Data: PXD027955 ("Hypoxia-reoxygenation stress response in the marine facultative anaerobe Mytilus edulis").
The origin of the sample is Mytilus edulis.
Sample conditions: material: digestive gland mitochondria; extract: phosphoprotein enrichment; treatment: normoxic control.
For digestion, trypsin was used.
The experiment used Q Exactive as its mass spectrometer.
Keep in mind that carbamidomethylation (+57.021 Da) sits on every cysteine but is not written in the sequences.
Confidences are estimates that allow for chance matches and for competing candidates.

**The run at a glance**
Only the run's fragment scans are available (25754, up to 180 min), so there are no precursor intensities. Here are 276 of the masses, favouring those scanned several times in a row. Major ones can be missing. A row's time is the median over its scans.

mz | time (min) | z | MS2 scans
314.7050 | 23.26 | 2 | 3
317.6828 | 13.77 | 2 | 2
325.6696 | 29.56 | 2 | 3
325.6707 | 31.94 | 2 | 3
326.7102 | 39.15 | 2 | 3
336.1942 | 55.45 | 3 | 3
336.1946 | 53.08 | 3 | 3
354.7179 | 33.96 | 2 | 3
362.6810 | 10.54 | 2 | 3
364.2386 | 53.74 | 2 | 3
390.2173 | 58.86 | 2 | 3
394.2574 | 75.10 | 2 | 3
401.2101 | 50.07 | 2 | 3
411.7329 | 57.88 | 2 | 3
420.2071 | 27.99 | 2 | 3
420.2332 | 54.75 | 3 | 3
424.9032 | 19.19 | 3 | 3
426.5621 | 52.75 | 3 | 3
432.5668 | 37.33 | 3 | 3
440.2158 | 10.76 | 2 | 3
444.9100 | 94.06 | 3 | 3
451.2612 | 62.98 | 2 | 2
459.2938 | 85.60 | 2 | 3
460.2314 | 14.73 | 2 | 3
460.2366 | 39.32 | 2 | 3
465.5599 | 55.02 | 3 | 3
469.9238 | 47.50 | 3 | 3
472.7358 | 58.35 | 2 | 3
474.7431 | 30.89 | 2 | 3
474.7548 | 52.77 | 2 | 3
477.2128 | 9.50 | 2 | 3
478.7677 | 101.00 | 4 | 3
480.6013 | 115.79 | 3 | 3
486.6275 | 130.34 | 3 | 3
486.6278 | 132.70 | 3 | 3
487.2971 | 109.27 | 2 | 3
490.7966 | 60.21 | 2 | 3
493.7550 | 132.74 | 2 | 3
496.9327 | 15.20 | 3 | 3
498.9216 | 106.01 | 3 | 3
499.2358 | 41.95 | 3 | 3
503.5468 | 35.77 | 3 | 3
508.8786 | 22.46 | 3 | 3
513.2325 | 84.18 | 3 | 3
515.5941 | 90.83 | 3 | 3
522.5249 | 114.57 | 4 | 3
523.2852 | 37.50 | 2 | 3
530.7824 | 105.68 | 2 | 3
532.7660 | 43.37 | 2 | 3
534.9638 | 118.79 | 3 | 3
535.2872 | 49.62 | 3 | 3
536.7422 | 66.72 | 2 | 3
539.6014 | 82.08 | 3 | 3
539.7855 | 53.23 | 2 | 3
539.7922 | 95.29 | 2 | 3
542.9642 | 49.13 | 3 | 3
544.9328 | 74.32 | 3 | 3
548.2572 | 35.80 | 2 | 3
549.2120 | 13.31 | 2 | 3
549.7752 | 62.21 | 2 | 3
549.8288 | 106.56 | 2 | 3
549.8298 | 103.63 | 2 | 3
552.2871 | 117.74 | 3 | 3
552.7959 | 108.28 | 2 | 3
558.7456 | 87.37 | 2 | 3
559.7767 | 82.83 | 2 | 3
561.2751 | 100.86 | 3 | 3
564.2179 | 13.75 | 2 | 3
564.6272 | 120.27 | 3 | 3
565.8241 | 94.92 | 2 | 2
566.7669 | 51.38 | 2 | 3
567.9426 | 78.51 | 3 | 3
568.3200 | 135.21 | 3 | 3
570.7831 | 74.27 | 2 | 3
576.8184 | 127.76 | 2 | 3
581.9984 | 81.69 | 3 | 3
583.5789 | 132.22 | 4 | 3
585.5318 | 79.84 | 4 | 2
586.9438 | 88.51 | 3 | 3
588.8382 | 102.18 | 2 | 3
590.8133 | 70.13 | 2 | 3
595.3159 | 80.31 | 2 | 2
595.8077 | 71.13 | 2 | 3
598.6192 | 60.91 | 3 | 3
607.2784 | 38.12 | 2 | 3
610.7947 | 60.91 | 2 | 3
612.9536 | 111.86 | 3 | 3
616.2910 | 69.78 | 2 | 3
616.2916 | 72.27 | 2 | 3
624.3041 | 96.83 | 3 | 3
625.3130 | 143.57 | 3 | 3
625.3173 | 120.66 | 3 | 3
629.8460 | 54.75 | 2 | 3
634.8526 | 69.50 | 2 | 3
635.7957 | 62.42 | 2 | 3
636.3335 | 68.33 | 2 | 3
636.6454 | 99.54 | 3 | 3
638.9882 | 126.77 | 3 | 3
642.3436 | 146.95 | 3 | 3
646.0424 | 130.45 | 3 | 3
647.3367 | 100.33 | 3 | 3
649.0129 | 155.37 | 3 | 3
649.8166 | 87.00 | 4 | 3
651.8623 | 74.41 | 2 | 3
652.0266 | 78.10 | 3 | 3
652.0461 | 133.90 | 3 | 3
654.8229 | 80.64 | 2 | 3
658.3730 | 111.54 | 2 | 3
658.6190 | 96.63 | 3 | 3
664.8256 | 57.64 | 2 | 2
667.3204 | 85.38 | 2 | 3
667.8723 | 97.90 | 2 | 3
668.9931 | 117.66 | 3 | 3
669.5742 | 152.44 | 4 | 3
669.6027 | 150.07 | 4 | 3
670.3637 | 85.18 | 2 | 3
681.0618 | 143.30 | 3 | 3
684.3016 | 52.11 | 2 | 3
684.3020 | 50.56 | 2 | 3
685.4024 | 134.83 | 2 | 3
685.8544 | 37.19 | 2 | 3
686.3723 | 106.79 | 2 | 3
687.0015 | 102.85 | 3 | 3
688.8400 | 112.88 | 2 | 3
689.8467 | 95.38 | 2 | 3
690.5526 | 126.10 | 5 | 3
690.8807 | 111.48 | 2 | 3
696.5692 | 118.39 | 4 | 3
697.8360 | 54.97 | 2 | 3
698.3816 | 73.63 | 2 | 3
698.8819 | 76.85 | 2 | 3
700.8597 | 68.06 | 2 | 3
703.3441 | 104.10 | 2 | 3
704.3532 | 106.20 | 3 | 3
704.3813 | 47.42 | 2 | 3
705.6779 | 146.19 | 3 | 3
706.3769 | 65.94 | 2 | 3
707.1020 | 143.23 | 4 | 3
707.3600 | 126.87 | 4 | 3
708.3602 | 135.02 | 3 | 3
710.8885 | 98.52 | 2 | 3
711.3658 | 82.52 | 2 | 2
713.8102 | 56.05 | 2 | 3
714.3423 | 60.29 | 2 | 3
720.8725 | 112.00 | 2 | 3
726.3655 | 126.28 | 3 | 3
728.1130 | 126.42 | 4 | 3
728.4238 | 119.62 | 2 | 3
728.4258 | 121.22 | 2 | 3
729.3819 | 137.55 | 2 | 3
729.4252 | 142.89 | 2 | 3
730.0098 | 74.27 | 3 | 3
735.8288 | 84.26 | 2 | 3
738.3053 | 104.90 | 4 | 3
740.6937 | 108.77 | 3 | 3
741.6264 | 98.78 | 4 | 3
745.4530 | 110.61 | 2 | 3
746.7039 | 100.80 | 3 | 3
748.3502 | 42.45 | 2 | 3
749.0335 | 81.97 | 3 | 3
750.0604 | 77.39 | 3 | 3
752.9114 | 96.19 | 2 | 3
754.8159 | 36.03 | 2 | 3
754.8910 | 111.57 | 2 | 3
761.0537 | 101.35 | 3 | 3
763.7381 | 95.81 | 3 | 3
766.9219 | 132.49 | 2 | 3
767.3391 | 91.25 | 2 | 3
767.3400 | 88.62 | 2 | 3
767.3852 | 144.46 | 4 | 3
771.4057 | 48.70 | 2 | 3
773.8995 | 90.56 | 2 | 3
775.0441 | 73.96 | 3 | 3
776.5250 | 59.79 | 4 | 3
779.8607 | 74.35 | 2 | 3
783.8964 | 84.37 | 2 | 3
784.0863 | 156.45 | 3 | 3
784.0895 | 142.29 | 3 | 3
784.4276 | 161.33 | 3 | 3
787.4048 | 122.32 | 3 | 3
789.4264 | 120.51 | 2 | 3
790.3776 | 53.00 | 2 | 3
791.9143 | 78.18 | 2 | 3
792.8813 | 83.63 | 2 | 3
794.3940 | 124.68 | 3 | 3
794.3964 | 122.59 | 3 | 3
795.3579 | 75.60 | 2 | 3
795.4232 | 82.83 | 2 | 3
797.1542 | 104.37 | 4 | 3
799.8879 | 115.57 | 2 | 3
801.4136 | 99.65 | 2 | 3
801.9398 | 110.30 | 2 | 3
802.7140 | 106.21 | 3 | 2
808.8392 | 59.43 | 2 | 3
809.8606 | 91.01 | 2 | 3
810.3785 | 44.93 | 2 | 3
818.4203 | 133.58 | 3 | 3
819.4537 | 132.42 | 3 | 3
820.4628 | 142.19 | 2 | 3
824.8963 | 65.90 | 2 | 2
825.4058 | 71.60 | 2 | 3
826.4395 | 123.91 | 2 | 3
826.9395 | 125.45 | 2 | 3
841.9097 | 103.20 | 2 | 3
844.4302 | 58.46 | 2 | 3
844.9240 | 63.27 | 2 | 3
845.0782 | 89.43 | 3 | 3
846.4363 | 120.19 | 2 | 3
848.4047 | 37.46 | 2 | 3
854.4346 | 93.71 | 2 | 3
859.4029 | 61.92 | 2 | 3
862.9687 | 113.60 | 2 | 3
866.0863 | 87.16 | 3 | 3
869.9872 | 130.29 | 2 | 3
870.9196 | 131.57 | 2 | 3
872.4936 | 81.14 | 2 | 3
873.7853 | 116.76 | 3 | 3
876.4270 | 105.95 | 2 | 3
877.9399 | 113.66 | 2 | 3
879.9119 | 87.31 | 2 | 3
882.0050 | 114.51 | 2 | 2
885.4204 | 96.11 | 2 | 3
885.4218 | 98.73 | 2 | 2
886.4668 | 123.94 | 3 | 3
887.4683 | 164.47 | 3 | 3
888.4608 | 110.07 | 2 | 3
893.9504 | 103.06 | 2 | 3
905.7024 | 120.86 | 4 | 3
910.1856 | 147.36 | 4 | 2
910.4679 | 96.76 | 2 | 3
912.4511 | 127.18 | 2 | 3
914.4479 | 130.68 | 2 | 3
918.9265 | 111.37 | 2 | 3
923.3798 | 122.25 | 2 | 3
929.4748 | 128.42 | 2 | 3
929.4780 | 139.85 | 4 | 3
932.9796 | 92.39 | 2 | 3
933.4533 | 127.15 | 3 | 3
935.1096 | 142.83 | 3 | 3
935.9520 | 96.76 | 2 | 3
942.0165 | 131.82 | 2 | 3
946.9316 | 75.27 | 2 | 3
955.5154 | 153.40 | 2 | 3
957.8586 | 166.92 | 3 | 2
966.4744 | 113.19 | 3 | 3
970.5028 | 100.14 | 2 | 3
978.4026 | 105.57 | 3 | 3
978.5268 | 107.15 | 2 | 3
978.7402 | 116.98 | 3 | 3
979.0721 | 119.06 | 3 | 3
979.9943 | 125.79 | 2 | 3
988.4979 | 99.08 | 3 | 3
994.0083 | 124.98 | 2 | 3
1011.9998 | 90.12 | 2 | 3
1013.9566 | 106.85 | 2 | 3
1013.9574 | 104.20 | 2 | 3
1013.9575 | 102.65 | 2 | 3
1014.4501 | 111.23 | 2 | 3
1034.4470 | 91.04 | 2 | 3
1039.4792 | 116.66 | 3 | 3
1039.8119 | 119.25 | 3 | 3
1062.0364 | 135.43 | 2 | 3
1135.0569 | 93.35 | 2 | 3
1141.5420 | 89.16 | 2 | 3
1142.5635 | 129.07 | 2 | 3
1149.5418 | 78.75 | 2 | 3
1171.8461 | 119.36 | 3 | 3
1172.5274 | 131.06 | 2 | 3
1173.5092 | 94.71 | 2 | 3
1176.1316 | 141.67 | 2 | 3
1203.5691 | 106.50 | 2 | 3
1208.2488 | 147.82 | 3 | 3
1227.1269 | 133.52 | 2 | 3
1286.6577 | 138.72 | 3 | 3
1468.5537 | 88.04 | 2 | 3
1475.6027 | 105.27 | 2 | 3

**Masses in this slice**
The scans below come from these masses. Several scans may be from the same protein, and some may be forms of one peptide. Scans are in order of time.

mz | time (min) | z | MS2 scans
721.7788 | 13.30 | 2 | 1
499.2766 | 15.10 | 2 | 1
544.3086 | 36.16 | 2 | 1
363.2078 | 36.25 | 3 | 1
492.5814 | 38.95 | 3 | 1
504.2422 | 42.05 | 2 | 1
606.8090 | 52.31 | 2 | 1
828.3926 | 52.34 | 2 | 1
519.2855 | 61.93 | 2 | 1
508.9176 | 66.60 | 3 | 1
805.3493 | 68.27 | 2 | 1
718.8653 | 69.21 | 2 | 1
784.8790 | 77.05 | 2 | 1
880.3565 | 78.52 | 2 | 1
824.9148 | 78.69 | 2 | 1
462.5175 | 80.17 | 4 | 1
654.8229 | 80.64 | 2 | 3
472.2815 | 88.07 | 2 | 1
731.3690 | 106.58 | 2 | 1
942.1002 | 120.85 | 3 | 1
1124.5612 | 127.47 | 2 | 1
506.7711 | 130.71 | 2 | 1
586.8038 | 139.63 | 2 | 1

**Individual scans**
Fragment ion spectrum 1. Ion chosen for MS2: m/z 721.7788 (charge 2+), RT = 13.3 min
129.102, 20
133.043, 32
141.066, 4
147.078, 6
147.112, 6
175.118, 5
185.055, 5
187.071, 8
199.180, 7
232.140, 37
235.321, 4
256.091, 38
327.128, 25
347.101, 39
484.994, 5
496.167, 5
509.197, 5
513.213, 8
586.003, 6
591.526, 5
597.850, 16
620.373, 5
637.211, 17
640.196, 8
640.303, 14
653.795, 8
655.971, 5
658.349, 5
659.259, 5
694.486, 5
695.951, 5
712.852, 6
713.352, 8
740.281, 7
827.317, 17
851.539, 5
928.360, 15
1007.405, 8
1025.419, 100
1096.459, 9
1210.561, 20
Putative peptide: ADCAPTSSGSCSDK
Conf.: 0.99
Fragment ions: 129.10 -> y1-H2O, 133.04 -> imm C(cam), 147.11 -> y1, 187.07 -> b2, 347.10 -> b3, 509.20 -> y4, 513.21 -> y10++, 740.28 -> y7, 827.32 -> y8, 928.36 -> y9, 1007.41 -> y10-H2O, 1025.42 -> y10, 1096.46 -> y11

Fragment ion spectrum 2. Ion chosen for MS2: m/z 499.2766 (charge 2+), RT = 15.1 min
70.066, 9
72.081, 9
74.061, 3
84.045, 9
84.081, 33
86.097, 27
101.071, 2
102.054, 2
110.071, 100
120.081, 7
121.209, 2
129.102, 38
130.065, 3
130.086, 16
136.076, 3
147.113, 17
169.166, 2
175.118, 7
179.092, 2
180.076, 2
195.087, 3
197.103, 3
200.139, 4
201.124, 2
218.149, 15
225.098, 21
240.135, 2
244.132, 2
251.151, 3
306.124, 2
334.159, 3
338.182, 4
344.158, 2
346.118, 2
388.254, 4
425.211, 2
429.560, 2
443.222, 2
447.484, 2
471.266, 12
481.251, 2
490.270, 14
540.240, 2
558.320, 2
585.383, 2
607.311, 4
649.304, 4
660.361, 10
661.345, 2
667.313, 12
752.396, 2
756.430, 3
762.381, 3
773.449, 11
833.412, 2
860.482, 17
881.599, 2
Putative peptide: HSLSGQGLAK
Conf.: 0.99
Fragment ions: 84.05 -> imm Q-NH3, 84.08 -> imm K-NH3, 86.10 -> imm L/I, 101.07 -> imm Q, 110.07 -> imm H, 129.10 -> y1-H2O, 130.09 -> y1-NH3, 147.11 -> y1, 197.10 -> a2, 200.14 -> y2-H2O, 201.12 -> y2-NH3, 218.15 -> y2, 225.10 -> b2, 334.16 -> b7++, 338.18 -> b3, 388.25 -> y4, 425.21 -> b4, 490.27 -> precursor-H2O++, 649.30 -> b7-H2O, 660.36 -> y7, 667.31 -> b7, 756.43 -> y8-NH3, 762.38 -> b8-H2O, 773.45 -> y8, 833.41 -> b9-H2O, 860.48 -> y9

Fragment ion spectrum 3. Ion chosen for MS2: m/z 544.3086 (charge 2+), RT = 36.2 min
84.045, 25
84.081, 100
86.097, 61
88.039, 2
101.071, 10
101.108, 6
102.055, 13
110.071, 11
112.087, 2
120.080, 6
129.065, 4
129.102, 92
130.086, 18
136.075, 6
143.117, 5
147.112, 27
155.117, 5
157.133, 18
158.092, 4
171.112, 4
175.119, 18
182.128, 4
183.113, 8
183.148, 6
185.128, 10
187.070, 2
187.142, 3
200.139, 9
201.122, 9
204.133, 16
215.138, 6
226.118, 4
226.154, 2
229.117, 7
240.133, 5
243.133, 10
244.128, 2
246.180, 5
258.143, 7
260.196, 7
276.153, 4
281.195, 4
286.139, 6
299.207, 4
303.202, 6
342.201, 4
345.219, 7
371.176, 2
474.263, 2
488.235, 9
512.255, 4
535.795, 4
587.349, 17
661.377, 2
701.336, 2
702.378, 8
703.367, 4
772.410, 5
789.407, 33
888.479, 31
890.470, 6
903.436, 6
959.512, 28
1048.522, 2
Putative peptide: KAVSDLEAVR
Conf.: 0.99
Fragment ions: 84.05 -> imm E-H2O, 84.08 -> imm K-NH3, 86.10 -> imm L/I, 88.04 -> imm D, 101.11 -> a1, 102.06 -> imm E, 112.09 -> imm R-NH3, 158.09 -> y1-NH3, 175.12 -> y1, 182.13 -> b2-H2O, 183.11 -> b2-NH3, 200.14 -> b2, 240.13 -> internal AVS-H2O, 258.14 -> internal AVS, 281.20 -> b3-H2O, 299.21 -> b3, 345.22 -> y3, 474.26 -> y4, 535.80 -> precursor-NH3++, 587.35 -> y5, 702.38 -> y6, 789.41 -> y7, 888.48 -> y8, 959.51 -> y9

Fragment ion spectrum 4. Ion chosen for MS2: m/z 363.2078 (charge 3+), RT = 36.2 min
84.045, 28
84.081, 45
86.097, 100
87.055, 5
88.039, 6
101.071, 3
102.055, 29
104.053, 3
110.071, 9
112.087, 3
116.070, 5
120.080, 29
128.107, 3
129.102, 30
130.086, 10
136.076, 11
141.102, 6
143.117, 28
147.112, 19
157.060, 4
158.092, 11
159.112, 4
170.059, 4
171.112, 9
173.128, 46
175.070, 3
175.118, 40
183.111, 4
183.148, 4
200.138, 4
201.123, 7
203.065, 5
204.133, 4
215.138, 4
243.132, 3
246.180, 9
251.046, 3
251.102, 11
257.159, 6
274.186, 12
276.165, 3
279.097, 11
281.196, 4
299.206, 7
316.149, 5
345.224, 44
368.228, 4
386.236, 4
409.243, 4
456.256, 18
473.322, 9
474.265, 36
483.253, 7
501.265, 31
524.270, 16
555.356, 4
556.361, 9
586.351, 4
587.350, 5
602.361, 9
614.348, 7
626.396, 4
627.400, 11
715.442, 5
The same neutral mass as scan 3, at another charge and at about the same time. The peaks in common include scan 3's b2, b3, y1, y3, y4 and y5.
Putative peptide: KAVSDLEAVR
Conf.: 0.99
Fragment ions: 84.05 -> imm E-H2O, 84.08 -> imm K-NH3, 86.10 -> imm L/I, 88.04 -> imm D, 102.06 -> imm E, 112.09 -> imm R-NH3, 141.10 -> b3-H2O++, 143.12 -> internal AV-CO, 158.09 -> y1-NH3, 171.11 -> internal AV, 175.07 -> internal SD-CO, 175.12 -> y1, 183.11 -> b2-NH3, 200.14 -> b2, 203.07 -> internal SD, 215.14 -> internal LE-CO, 243.13 -> internal LE, 257.16 -> y2-NH3, 274.19 -> y2, 281.20 -> b3-H2O, 299.21 -> b3, 316.15 -> internal SDL, 345.22 -> y3, 368.23 -> b4-H2O, 386.24 -> b4, 456.26 -> y4-H2O, 474.27 -> y4, 483.25 -> b5-H2O, 501.27 -> b5, 586.35 -> a6, 587.35 -> y5, 614.35 -> b6

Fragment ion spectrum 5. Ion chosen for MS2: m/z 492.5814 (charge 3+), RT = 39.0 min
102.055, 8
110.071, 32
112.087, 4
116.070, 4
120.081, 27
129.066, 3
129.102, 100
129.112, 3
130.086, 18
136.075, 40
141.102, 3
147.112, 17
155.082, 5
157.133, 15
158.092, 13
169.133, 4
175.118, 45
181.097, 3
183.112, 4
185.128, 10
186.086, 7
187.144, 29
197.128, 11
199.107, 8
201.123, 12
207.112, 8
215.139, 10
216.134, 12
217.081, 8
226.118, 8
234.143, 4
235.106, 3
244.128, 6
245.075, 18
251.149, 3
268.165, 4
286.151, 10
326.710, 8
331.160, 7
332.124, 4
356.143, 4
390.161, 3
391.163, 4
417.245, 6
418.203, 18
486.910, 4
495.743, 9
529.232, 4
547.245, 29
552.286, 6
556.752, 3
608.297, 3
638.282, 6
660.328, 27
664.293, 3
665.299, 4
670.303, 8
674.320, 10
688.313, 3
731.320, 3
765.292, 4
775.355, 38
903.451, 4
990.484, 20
Putative peptide: KDEISKDLEQDR
Conf.: 0.99
Fragment ions: 102.06 -> imm E, 112.09 -> imm R-NH3, 129.11 -> imm R, 158.09 -> y1-NH3, 175.12 -> y1, 216.13 -> a2, 226.12 -> b2-H2O, 244.13 -> b2, 331.16 -> internal SKD, 356.14 -> b3-NH3, 418.20 -> y3, 486.91 -> precursor-NH3+++, 495.74 -> y8++, 529.23 -> y4-H2O, 547.25 -> y4, 552.29 -> y9++, 608.30 -> y10-NH3++, 660.33 -> y5, 674.32 -> y11++, 775.36 -> y6, 903.45 -> y7, 990.48 -> y8

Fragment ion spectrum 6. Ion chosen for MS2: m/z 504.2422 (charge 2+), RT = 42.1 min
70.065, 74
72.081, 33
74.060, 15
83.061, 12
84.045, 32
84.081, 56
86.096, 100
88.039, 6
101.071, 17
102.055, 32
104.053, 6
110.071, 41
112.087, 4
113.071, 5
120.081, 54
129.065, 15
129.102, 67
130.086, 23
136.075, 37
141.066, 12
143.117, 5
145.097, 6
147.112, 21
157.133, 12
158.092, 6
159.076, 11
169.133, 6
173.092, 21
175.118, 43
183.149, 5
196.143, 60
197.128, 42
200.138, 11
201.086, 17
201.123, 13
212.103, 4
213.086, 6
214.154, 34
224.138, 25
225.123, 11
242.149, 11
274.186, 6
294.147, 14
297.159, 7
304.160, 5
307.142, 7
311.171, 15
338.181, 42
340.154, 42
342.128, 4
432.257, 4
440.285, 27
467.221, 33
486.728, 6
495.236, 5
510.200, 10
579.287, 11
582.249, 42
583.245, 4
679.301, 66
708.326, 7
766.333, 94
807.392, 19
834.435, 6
Putative peptide: QLSPDEYR
Conf.: 0.99
Fragment ions: 70.07 -> imm P, 84.05 -> imm E-H2O, 86.10 -> imm L/I, 88.04 -> imm D, 101.07 -> a1, 102.06 -> imm E, 112.09 -> imm R-NH3, 136.08 -> imm Y, 158.09 -> y1-NH3, 175.12 -> y1, 201.12 -> internal LS, 213.09 -> internal PD, 214.15 -> a2, 224.14 -> b2-H2O, 225.12 -> b2-NH3, 242.15 -> b2, 311.17 -> b3-H2O, 338.18 -> y2, 340.15 -> y5++, 342.13 -> internal PDE, 467.22 -> y3, 495.24 -> precursor-H2O++, 582.25 -> y4, 679.30 -> y5, 766.33 -> y6

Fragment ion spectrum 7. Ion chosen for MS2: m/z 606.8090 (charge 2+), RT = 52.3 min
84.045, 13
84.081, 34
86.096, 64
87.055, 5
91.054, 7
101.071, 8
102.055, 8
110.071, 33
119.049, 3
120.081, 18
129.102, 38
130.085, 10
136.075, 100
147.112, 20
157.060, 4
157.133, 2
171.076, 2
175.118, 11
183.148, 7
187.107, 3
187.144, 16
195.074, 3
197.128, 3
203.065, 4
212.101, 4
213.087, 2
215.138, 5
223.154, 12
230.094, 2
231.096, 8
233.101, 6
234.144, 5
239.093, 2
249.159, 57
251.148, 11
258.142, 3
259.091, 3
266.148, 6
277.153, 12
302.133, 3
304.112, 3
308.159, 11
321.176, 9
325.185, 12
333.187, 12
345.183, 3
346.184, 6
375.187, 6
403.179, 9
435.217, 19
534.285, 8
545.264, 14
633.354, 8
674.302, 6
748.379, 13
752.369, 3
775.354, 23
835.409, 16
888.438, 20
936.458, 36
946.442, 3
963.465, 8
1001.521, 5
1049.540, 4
Putative peptide: NPIITEPDGTR
Conf.: 0.90
Fragment ions: 84.05 -> imm E-H2O, 86.10 -> imm L/I, 87.06 -> a1, 102.06 -> imm E, 175.12 -> y1, 195.07 -> b2-NH3, 212.10 -> b2, 308.16 -> b3-NH3, 325.19 -> b3, 333.19 -> y3, 545.26 -> y5, 674.30 -> y6, 748.38 -> b7-NH3, 775.35 -> y7, 888.44 -> y8, 1001.52 -> y9

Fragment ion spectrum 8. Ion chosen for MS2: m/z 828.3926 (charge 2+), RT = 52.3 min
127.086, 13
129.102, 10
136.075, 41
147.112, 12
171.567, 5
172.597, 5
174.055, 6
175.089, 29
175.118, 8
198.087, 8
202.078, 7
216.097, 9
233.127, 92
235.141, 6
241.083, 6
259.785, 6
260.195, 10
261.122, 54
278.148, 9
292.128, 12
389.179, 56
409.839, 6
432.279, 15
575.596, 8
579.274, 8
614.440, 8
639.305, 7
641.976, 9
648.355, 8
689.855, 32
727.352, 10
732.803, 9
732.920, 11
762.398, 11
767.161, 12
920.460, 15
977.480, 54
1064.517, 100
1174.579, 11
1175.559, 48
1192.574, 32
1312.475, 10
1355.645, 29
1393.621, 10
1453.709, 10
Putative peptide: AMPYQSGGTNTDTAIK as its M+1 isotope
Conf.: 0.99
Fragment ions: 129.10 -> y1-H2O, 136.08 -> imm Y, 147.11 -> y1, 175.09 -> a2, 198.09 -> internal QS-H2O, 216.10 -> internal QS, 233.13 -> internal PY-CO, 260.20 -> y2, 261.12 -> internal PY, 292.13 -> internal YQ, 389.18 -> internal PYQ, 432.28 -> y4, 648.36 -> y6, 762.40 -> y7, 920.46 -> y9, 977.48 -> y10, 1064.52 -> y11, 1174.58 -> y12-H2O, 1175.56 -> y12-NH3, 1192.57 -> y12, 1355.65 -> y13

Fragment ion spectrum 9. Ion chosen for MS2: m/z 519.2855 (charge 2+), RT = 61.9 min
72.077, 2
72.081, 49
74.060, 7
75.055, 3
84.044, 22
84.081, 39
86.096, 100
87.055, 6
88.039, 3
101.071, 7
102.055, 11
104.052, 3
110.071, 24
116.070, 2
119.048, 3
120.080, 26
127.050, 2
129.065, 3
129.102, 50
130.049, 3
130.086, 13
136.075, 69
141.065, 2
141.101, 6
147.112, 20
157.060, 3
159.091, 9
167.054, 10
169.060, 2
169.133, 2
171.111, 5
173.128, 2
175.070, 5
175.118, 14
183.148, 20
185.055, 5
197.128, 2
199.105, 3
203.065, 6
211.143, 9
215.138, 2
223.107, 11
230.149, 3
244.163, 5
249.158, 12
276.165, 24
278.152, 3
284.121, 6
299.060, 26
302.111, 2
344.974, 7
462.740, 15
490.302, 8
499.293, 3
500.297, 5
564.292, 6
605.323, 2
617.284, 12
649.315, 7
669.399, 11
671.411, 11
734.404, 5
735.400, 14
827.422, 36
Putative peptide: LPPLPEDTR
Conf.: 0.98
Fragment ions: 74.06 -> imm T, 84.04 -> imm E-H2O, 86.10 -> imm L/I, 88.04 -> imm D, 102.06 -> imm E, 175.12 -> y1, 183.15 -> a2, 211.14 -> b2, 276.17 -> y2, 462.74 -> y8++, 617.28 -> y5, 649.32 -> internal PPLPED, 827.42 -> y7

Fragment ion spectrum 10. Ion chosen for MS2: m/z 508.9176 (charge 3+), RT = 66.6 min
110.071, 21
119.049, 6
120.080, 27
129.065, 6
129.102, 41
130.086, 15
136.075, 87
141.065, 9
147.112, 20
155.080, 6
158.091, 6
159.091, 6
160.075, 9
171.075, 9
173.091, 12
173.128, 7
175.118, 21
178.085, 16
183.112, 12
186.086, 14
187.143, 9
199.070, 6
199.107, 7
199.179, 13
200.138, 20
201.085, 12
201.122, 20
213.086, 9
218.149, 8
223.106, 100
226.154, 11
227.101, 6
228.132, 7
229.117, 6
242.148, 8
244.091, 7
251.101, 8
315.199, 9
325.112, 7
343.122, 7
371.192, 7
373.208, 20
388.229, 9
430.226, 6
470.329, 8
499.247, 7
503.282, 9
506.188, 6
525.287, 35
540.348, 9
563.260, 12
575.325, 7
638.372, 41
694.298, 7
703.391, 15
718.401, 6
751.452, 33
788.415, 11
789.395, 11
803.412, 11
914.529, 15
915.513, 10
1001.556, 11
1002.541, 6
Putative peptide: SYGDTSYIIHNVR
Conf.: 0.99
Fragment ions: 110.07 -> imm H, 136.08 -> imm Y, 158.09 -> y1-NH3, 175.12 -> y1, 223.11 -> a2, 251.10 -> b2, 388.23 -> y3, 506.19 -> b5-H2O, 525.29 -> y4, 638.37 -> y5, 751.45 -> y6, 914.53 -> y7, 1001.56 -> y8

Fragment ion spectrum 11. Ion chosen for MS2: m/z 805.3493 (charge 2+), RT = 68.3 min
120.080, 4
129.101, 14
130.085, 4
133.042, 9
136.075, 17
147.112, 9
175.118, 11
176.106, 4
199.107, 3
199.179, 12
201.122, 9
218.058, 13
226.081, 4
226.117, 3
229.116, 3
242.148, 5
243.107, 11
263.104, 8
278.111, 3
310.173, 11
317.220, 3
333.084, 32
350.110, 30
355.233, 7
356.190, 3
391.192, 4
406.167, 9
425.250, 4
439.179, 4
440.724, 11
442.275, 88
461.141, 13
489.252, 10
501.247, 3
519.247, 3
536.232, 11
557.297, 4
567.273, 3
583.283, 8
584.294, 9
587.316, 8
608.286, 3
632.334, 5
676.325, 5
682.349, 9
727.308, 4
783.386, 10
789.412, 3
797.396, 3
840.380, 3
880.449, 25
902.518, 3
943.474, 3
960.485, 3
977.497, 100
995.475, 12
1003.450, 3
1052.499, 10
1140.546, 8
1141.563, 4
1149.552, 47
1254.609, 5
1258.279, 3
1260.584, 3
Putative peptide: CGDQPGPTDVCIYK
Conf.: 0.99
Fragment ions: 129.10 -> y1-H2O, 130.09 -> y1-NH3, 133.04 -> a1, 136.08 -> imm Y, 147.11 -> y1, 218.06 -> b2, 310.17 -> y2, 333.08 -> b3, 461.14 -> b4, 567.27 -> internal PGPTDV, 583.28 -> y4, 682.35 -> y5, 995.48 -> y8, 1052.50 -> y9, 1149.55 -> y10, 1260.58 -> y11-NH3

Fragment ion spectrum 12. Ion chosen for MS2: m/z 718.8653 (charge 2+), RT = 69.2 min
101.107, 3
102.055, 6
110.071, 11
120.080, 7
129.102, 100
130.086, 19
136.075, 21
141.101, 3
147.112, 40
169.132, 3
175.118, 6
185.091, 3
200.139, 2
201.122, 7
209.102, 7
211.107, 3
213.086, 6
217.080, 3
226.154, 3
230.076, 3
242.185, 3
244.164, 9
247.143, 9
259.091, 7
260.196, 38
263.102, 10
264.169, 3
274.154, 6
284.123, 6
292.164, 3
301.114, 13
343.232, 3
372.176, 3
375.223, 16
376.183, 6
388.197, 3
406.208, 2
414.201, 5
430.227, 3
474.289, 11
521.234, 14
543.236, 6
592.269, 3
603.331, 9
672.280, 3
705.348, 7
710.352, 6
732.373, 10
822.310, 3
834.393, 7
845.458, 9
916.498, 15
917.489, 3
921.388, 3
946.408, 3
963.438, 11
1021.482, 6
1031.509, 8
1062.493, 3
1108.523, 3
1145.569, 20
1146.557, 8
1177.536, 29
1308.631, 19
Putative peptide: KYNDALEEVDLK
Conf.: 0.99
Fragment ions: 101.11 -> a1, 102.06 -> imm E, 129.10 -> y1-H2O, 130.09 -> y1-NH3, 136.08 -> imm Y, 147.11 -> y1, 230.08 -> internal ND, 242.19 -> y2-H2O, 259.09 -> internal EE, 260.20 -> y2, 264.17 -> a2, 274.15 -> b2-H2O, 292.16 -> b2, 301.11 -> internal NDA, 372.18 -> internal LEE, 375.22 -> y3, 388.20 -> b3-H2O, 406.21 -> b3, 474.29 -> y4, 521.23 -> b4, 592.27 -> b5, 603.33 -> y5, 705.35 -> b6, 710.35 -> precursor-NH3++, 732.37 -> y6, 834.39 -> b7, 845.46 -> y7, 916.50 -> y8, 946.41 -> b8-NH3, 963.44 -> b8, 1031.51 -> y9, 1062.49 -> b9, 1145.57 -> y10, 1177.54 -> b10, 1308.63 -> y11

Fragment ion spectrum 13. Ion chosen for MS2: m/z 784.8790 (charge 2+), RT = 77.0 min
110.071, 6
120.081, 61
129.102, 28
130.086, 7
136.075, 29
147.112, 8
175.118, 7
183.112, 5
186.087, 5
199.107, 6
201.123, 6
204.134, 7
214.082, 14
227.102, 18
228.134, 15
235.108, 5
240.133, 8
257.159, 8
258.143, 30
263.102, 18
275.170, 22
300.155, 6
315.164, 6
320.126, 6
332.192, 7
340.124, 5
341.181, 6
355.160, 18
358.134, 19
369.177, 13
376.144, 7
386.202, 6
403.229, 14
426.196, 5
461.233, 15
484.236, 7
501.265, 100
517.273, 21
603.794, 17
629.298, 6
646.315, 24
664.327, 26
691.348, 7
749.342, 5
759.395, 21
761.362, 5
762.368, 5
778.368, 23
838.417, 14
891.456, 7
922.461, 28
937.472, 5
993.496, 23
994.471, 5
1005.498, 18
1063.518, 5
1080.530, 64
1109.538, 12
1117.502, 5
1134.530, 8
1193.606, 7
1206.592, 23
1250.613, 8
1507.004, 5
Putative peptide: SGSSGISAYLENAQGK
Conf.: 0.99
Fragment ions: 129.10 -> y1-H2O, 130.09 -> y1-NH3, 136.08 -> imm Y, 147.11 -> y1, 204.13 -> y2, 214.08 -> b3-H2O, 240.13 -> internal SGI-H2O, 258.14 -> internal SGI, 315.16 -> y3-NH3, 332.19 -> y3, 358.13 -> b5-H2O, 376.14 -> b5, 386.20 -> y4-NH3, 403.23 -> y4, 517.27 -> y5, 646.32 -> y6, 759.40 -> y7, 922.46 -> y8, 993.50 -> y9, 1080.53 -> y10, 1193.61 -> y11
Likely interfering peptide: GDFDENLNYPEQK, charge 2, m/z 784.85; its peaks: 275.17 -> y2, 501.27 -> y4, 664.33 -> y5, 778.37 -> y6, 891.46 -> y7, 1005.50 -> y8

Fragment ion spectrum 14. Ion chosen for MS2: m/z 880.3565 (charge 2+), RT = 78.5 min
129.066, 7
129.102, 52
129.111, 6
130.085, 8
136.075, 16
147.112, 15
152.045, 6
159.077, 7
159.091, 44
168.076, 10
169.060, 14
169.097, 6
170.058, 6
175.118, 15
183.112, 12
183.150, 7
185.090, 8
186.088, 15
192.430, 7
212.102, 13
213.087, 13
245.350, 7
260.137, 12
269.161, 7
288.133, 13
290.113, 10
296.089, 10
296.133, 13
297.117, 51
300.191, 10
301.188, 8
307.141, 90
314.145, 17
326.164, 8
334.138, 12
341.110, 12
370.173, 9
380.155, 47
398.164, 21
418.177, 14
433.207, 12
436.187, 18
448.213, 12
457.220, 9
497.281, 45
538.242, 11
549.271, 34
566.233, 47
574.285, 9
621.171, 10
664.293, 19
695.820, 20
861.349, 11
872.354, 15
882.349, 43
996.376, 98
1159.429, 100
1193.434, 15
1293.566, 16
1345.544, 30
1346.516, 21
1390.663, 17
Putative peptide: QGQTWYDGCDLECK
Conf.: 0.99
Fragment ions: 129.10 -> y1-H2O, 130.09 -> y1-NH3, 136.08 -> imm Y, 147.11 -> y1, 159.09 -> imm W, 168.08 -> b2-H2O, 169.06 -> b2-NH3, 186.09 -> b2, 260.14 -> internal TW-CO, 288.13 -> internal TW, 290.11 -> y2-NH3, 296.13 -> b3-H2O, 297.12 -> b3-NH3, 307.14 -> y2, 314.15 -> b3, 398.16 -> b4-NH3, 418.18 -> y3-H2O, 436.19 -> y3, 549.27 -> y4, 664.29 -> y5, 861.35 -> b7-H2O, 996.38 -> y8, 1159.43 -> y9, 1193.43 -> b10-H2O, 1345.54 -> y10

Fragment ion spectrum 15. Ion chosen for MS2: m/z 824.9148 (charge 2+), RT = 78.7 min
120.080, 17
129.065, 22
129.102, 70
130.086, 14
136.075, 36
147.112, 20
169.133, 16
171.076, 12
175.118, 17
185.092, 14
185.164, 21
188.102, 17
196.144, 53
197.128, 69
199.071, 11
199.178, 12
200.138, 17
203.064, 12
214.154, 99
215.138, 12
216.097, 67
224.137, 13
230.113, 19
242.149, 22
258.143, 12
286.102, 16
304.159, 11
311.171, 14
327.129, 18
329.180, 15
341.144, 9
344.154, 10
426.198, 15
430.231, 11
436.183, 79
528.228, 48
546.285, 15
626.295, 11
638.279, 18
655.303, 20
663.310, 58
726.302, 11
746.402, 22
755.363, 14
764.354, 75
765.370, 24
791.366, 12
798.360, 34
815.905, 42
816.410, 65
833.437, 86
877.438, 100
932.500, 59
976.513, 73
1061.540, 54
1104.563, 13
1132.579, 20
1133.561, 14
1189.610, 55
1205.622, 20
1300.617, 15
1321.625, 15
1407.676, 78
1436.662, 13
Putative peptide: QISDTQVLTNICEK
Conf.: 0.99
Fragment ions: 129.10 -> y1-H2O, 130.09 -> y1-NH3, 147.11 -> y1, 188.10 -> internal TN-CO, 197.13 -> internal LT-H2O, 203.06 -> internal SD, 214.15 -> a2, 215.14 -> internal LT, 216.10 -> internal TN, 224.14 -> b2-H2O, 230.11 -> internal TQ, 242.15 -> b2, 258.14 -> y2-H2O, 311.17 -> b3-H2O, 329.18 -> b3, 426.20 -> b4-H2O, 436.18 -> y3, 528.23 -> b5-NH3, 655.30 -> b6-H2O, 663.31 -> y5, 755.36 -> b7-NH3, 764.35 -> y6, 815.91 -> precursor-H2O++, 816.41 -> precursor-NH3++, 877.44 -> y7, 976.51 -> y8, 1104.56 -> y9, 1205.62 -> y10, 1407.68 -> y12

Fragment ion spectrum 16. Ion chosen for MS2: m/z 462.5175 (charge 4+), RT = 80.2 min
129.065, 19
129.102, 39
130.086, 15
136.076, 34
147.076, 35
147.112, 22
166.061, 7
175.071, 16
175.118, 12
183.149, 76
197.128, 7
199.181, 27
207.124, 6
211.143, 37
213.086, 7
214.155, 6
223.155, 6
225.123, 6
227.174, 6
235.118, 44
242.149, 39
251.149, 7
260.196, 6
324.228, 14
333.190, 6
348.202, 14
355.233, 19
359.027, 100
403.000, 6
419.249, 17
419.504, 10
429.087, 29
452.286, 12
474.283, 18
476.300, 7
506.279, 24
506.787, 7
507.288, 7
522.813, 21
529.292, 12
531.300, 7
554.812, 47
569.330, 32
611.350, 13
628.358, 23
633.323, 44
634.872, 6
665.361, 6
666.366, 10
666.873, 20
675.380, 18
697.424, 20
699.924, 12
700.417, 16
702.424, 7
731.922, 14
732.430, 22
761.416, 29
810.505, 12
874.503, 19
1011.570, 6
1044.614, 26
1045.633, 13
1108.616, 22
Putative peptide: SSPLLQLPHIKPEM(ox)LK
Conf.: 0.99
Fragment ions: 129.10 -> y1-H2O, 130.09 -> y1-NH3, 147.08 -> a2, 147.11 -> y1, 175.07 -> b2, 260.20 -> y2, 324.23 -> internal PLL, 348.20 -> internal LPH, 355.23 -> internal LLQ, 452.29 -> internal PLLQ, 474.28 -> y8-CH4SO++, 476.30 -> internal PHIK, 506.28 -> y8++, 522.81 -> y9-CH4SO++, 554.81 -> y9++, 569.33 -> y5-CH4SO, 611.35 -> y10++, 633.32 -> y5, 666.37 -> y11-H2O++, 666.87 -> y11-NH3++, 675.38 -> y11++, 697.42 -> y6-CH4SO, 699.92 -> y12-CH4SO++, 731.92 -> y12++, 732.43 -> y12++ isotope, 761.42 -> y6, 810.51 -> y7-CH4SO, 874.50 -> y7, 1011.57 -> y8, 1044.61 -> y9-CH4SO, 1108.62 -> y9

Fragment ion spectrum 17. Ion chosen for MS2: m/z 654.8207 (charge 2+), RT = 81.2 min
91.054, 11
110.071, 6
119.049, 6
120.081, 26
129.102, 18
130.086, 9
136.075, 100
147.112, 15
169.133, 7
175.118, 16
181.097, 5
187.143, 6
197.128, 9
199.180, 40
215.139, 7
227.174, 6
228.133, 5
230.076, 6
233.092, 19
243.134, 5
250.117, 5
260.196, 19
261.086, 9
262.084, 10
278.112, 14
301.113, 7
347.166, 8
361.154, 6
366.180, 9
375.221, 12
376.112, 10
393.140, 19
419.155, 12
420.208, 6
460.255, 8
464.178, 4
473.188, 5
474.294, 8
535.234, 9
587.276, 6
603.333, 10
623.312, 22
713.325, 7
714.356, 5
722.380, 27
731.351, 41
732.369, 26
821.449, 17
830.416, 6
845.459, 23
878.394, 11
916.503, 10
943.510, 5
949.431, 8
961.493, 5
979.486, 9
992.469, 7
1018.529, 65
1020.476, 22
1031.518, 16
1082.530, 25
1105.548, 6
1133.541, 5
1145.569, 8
Compared with scan 12, this peptide measures about 128.09 Da lighter. Shared peaks include that scan's y3, y4, y5, y6, y7, y8, y9 and y10. Moved by the same mass: scan 12's b3 to 278.11 (b2 here), b4 to 393.14 (b3 here), b5 to 464.18 (b4 here).
Putative peptide: YNDALEEVDLK
Conf.: 0.99
Fragment ions: 129.10 -> y1-H2O, 130.09 -> y1-NH3, 136.08 -> imm Y, 147.11 -> y1, 250.12 -> a2, 260.20 -> y2, 261.09 -> b2-NH3, 278.11 -> b2, 301.11 -> internal NDA, 375.22 -> y3, 376.11 -> b3-NH3, 393.14 -> b3, 464.18 -> b4, 473.19 -> internal EEVD, 474.29 -> y4, 603.33 -> y5, 714.36 -> y6-H2O, 732.37 -> y6, 845.46 -> y7, 916.50 -> y8, 1031.52 -> y9, 1145.57 -> y10

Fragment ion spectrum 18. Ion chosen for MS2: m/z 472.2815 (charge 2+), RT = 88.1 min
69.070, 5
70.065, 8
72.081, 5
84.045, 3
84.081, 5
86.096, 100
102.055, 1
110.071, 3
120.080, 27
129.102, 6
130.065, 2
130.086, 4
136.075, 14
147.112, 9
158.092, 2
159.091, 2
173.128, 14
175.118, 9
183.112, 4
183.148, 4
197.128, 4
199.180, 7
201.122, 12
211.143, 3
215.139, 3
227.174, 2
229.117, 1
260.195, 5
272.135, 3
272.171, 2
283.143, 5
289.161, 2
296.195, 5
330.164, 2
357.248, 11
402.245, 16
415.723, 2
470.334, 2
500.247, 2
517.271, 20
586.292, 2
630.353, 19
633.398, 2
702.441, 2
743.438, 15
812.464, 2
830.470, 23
Putative peptide: ISLIDLNR
Conf.: 0.99
Fragment ions: 86.10 -> imm L/I, 158.09 -> y1-NH3, 173.13 -> a2, 175.12 -> y1, 183.11 -> b2-H2O, 199.18 -> internal LI-CO, 201.12 -> b2, 227.17 -> internal LI, 229.12 -> internal ID, 272.14 -> y2-NH3, 289.16 -> y2, 296.20 -> b3-H2O, 402.25 -> y3, 500.25 -> y4-NH3, 517.27 -> y4, 630.35 -> y5, 743.44 -> y6, 812.46 -> y7-H2O, 830.47 -> y7

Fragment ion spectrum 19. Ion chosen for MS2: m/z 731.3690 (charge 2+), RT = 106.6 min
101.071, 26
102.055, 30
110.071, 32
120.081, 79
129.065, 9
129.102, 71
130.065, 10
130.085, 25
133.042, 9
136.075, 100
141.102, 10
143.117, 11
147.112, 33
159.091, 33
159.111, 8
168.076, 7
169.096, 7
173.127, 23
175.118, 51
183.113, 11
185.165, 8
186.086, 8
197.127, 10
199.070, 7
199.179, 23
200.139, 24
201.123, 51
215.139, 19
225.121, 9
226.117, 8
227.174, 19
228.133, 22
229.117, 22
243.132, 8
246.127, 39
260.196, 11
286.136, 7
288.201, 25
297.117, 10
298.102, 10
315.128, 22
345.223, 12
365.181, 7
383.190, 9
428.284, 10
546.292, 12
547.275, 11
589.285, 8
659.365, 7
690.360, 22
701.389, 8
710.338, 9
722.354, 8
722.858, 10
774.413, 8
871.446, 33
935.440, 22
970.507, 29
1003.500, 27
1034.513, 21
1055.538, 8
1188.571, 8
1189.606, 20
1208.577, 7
Putative peptide: QGEIVEM(ox)LEELR
Conf.: 0.99
Fragment ions: 101.07 -> a1, 102.06 -> imm E, 168.08 -> b2-H2O, 175.12 -> y1, 186.09 -> b2, 288.20 -> y2, 297.12 -> b3-H2O, 298.10 -> b3-NH3, 315.13 -> b3, 546.29 -> y4, 659.37 -> y5, 722.35 -> precursor-H2O++, 722.86 -> precursor-NH3++, 871.45 -> y7-CH4SO, 935.44 -> y7, 1034.51 -> y8

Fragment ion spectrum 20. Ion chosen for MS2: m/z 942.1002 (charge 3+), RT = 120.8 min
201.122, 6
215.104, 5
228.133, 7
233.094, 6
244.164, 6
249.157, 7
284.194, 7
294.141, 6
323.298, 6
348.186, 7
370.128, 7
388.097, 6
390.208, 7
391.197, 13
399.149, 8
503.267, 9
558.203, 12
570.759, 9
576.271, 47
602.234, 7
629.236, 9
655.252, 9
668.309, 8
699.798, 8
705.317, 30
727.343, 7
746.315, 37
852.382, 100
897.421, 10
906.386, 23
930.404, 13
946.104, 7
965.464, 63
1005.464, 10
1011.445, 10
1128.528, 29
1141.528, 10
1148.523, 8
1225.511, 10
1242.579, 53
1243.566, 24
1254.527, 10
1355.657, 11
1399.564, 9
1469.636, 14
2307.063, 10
Putative peptide: GLSCHLTQNEEEALNYLFEGETNR
Conf.: 0.99
Fragment ions: 201.12 -> internal LS, 228.13 -> internal LN, 390.21 -> y3, 391.20 -> internal LNY, 570.76 -> b10++, 576.27 -> y5, 668.31 -> b6, 699.80 -> b12++, 705.32 -> y6, 852.38 -> y7, 897.42 -> b8, 930.40 -> b16++, 965.46 -> y8, 1128.53 -> y9, 1242.58 -> y10, 1355.66 -> y11, 1469.64 -> b13

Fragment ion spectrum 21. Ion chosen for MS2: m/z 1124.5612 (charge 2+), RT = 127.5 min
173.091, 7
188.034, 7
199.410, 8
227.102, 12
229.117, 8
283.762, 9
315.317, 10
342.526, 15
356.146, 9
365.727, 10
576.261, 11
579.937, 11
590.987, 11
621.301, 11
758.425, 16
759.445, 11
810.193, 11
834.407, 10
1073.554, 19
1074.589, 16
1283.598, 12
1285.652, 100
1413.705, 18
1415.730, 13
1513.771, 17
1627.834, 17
Putative peptide: AADLSYNVQPDSVEGIWNLR as its M+1 isotope
Conf.: 0.60
Fragment ions: 229.12 -> internal DL, 758.43 -> y6, 834.41 -> b8, 1073.55 -> y9, 1285.65 -> y11, 1413.71 -> y12

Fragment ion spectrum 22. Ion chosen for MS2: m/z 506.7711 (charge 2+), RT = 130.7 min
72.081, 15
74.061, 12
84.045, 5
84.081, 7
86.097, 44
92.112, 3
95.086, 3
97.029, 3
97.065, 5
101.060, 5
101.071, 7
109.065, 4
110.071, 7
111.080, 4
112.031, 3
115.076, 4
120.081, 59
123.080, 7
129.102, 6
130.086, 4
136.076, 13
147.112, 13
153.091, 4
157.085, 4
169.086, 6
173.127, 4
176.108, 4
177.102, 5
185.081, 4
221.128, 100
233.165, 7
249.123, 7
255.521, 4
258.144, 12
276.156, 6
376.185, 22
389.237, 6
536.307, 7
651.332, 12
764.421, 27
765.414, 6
Putative peptide: TFLDFLEK
Conf.: 0.99
Fragment ions: 74.06 -> a1, 84.05 -> imm E-H2O, 84.08 -> imm K-NH3, 86.10 -> imm L/I, 120.08 -> imm F, 129.10 -> y1-H2O, 130.09 -> y1-NH3, 147.11 -> y1, 221.13 -> a2, 249.12 -> b2, 258.14 -> y2-H2O, 276.16 -> y2, 376.19 -> internal FLD, 389.24 -> y3, 536.31 -> y4, 651.33 -> y5, 764.42 -> y6

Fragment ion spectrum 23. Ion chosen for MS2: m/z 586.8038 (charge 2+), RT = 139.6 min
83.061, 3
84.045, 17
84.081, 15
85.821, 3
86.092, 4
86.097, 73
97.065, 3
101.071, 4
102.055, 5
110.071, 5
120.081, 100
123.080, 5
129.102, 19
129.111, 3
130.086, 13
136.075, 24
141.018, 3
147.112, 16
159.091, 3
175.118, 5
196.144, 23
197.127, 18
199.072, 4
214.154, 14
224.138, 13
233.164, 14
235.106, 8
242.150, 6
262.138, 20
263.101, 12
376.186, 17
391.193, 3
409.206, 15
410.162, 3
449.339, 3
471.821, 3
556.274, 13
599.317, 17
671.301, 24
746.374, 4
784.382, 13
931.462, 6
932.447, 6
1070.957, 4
Putative peptide: QLFIDFFDK
Conf.: 0.99
Fragment ions: 84.05 -> imm Q-NH3, 84.08 -> imm K-NH3, 86.10 -> imm L/I, 101.07 -> a1, 120.08 -> imm F, 129.10 -> y1-H2O, 130.09 -> y1-NH3, 147.11 -> y1, 214.15 -> a2, 224.14 -> b2-H2O, 235.11 -> internal DF-CO, 242.15 -> b2, 262.14 -> y2, 263.10 -> internal DF, 376.19 -> internal FID, 391.19 -> y3-H2O, 409.21 -> y3, 556.27 -> y4, 599.32 -> b5-H2O, 671.30 -> y5, 784.38 -> y6

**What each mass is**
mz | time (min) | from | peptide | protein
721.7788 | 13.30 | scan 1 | ADCAPTSSGSCSDK | COL6A (A0A8S3QWQ5)
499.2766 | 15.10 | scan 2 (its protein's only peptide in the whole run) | HSLSGQGLAK | PICALM (A0A8S3U662) (rests on one peptide)
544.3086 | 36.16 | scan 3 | KAVSDLEAVR | Endoplasmic reticulum transmembrane protein (A0A8S3S1G2)
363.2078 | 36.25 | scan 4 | KAVSDLEAVR | Endoplasmic reticulum transmembrane protein (A0A8S3S1G2)
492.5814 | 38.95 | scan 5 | KDEISKDLEQDR | SLC30A9 (A0A8S3SGS2)
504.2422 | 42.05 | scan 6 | QLSPDEYR | SEC63 (A0A8S3V030)
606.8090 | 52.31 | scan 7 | NPIITEPDGTR | SHSP domain-containing protein (A0A8S3RLT0)
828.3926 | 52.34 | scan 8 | AMPYQSGGTNTDTAIK as its M+1 isotope | COL6A (A0A8S3QWQ5)
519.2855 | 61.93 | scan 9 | LPPLPEDTR | Glutamyl-tRNA(Gln) amidotransferase subunit B, mitochondrial (A0A8S3UUA2)
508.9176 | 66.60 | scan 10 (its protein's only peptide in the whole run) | SYGDTSYIIHNVR | WSC domain-containing protein (A0A8S3TLT4) (rests on one peptide)
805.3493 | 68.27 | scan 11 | CGDQPGPTDVCIYK | COL6A (A0A8S3QWQ5)
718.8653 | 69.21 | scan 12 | KYNDALEEVDLK | Endoplasmic reticulum transmembrane protein (A0A8S3S1G2)
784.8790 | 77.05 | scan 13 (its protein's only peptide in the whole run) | SGSSGISAYLENAQGK | GPR107 (A0A8S3TS72) (rests on one peptide)
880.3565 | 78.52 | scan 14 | QGQTWYDGCDLECK | COL6A (A0A8S3QWQ5)
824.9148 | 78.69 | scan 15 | QISDTQVLTNICEK | Glutamyl-tRNA(Gln) amidotransferase subunit B, mitochondrial (A0A8S3UUA2)
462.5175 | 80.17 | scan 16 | SSPLLQLPHIKPEM(ox)LK | SEC63 (A0A8S3V030)
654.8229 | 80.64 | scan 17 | YNDALEEVDLK | Endoplasmic reticulum transmembrane protein (A0A8S3S1G2)
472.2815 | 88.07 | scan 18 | ISLIDLNR | Glutamyl-tRNA(Gln) amidotransferase subunit B, mitochondrial (A0A8S3UUA2)
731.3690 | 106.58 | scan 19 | QGEIVEM(ox)LEELR | Sulfite oxidase (A0A8S3SE39)
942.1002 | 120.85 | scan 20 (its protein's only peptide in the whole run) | GLSCHLTQNEEEALNYLFEGETNR | Kinesin-like protein (A0A8S3UI25) (rests on one peptide)
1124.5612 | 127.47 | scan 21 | AADLSYNVQPDSVEGIWNLR as its M+1 isotope (uncertain) | Sulfite oxidase (A0A8S3SE39), if the peptide is right
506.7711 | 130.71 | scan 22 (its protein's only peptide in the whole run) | TFLDFLEK | MRPP3 (A0A8S3UHM4) (rests on one peptide)
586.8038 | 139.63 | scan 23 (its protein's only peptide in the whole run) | QLFIDFFDK | DNAH (A0A8S3TJY6) (rests on one peptide)

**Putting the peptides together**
- Scans 1, 8, 11 and 14: 4 peptides of COL6A (MEDL_15812, A0A8S3QWQ5). These scans cover residues 362-377, 1475-1488, 1494-1507 and 1984-1997 of its 2382 residues.
- Scans 3, 4, 12 and 17: 3 peptides of Endoplasmic reticulum transmembrane protein (MEDL_29477, A0A8S3S1G2). These scans cover residues 53-64 and 174-183 of its 215 residues.
- Scans 6 and 16: 2 peptides of SEC63 (MEDL_59990, A0A8S3V030). These scans cover residues 389-404 and 433-440 of its 765 residues.
- Scans 9, 15 and 18: 3 peptides of Glutamyl-tRNA(Gln) amidotransferase subunit B, mitochondrial (MEDL_56748, A0A8S3UUA2). These scans cover residues 176-183, 329-337 and 451-464 of its 515 residues.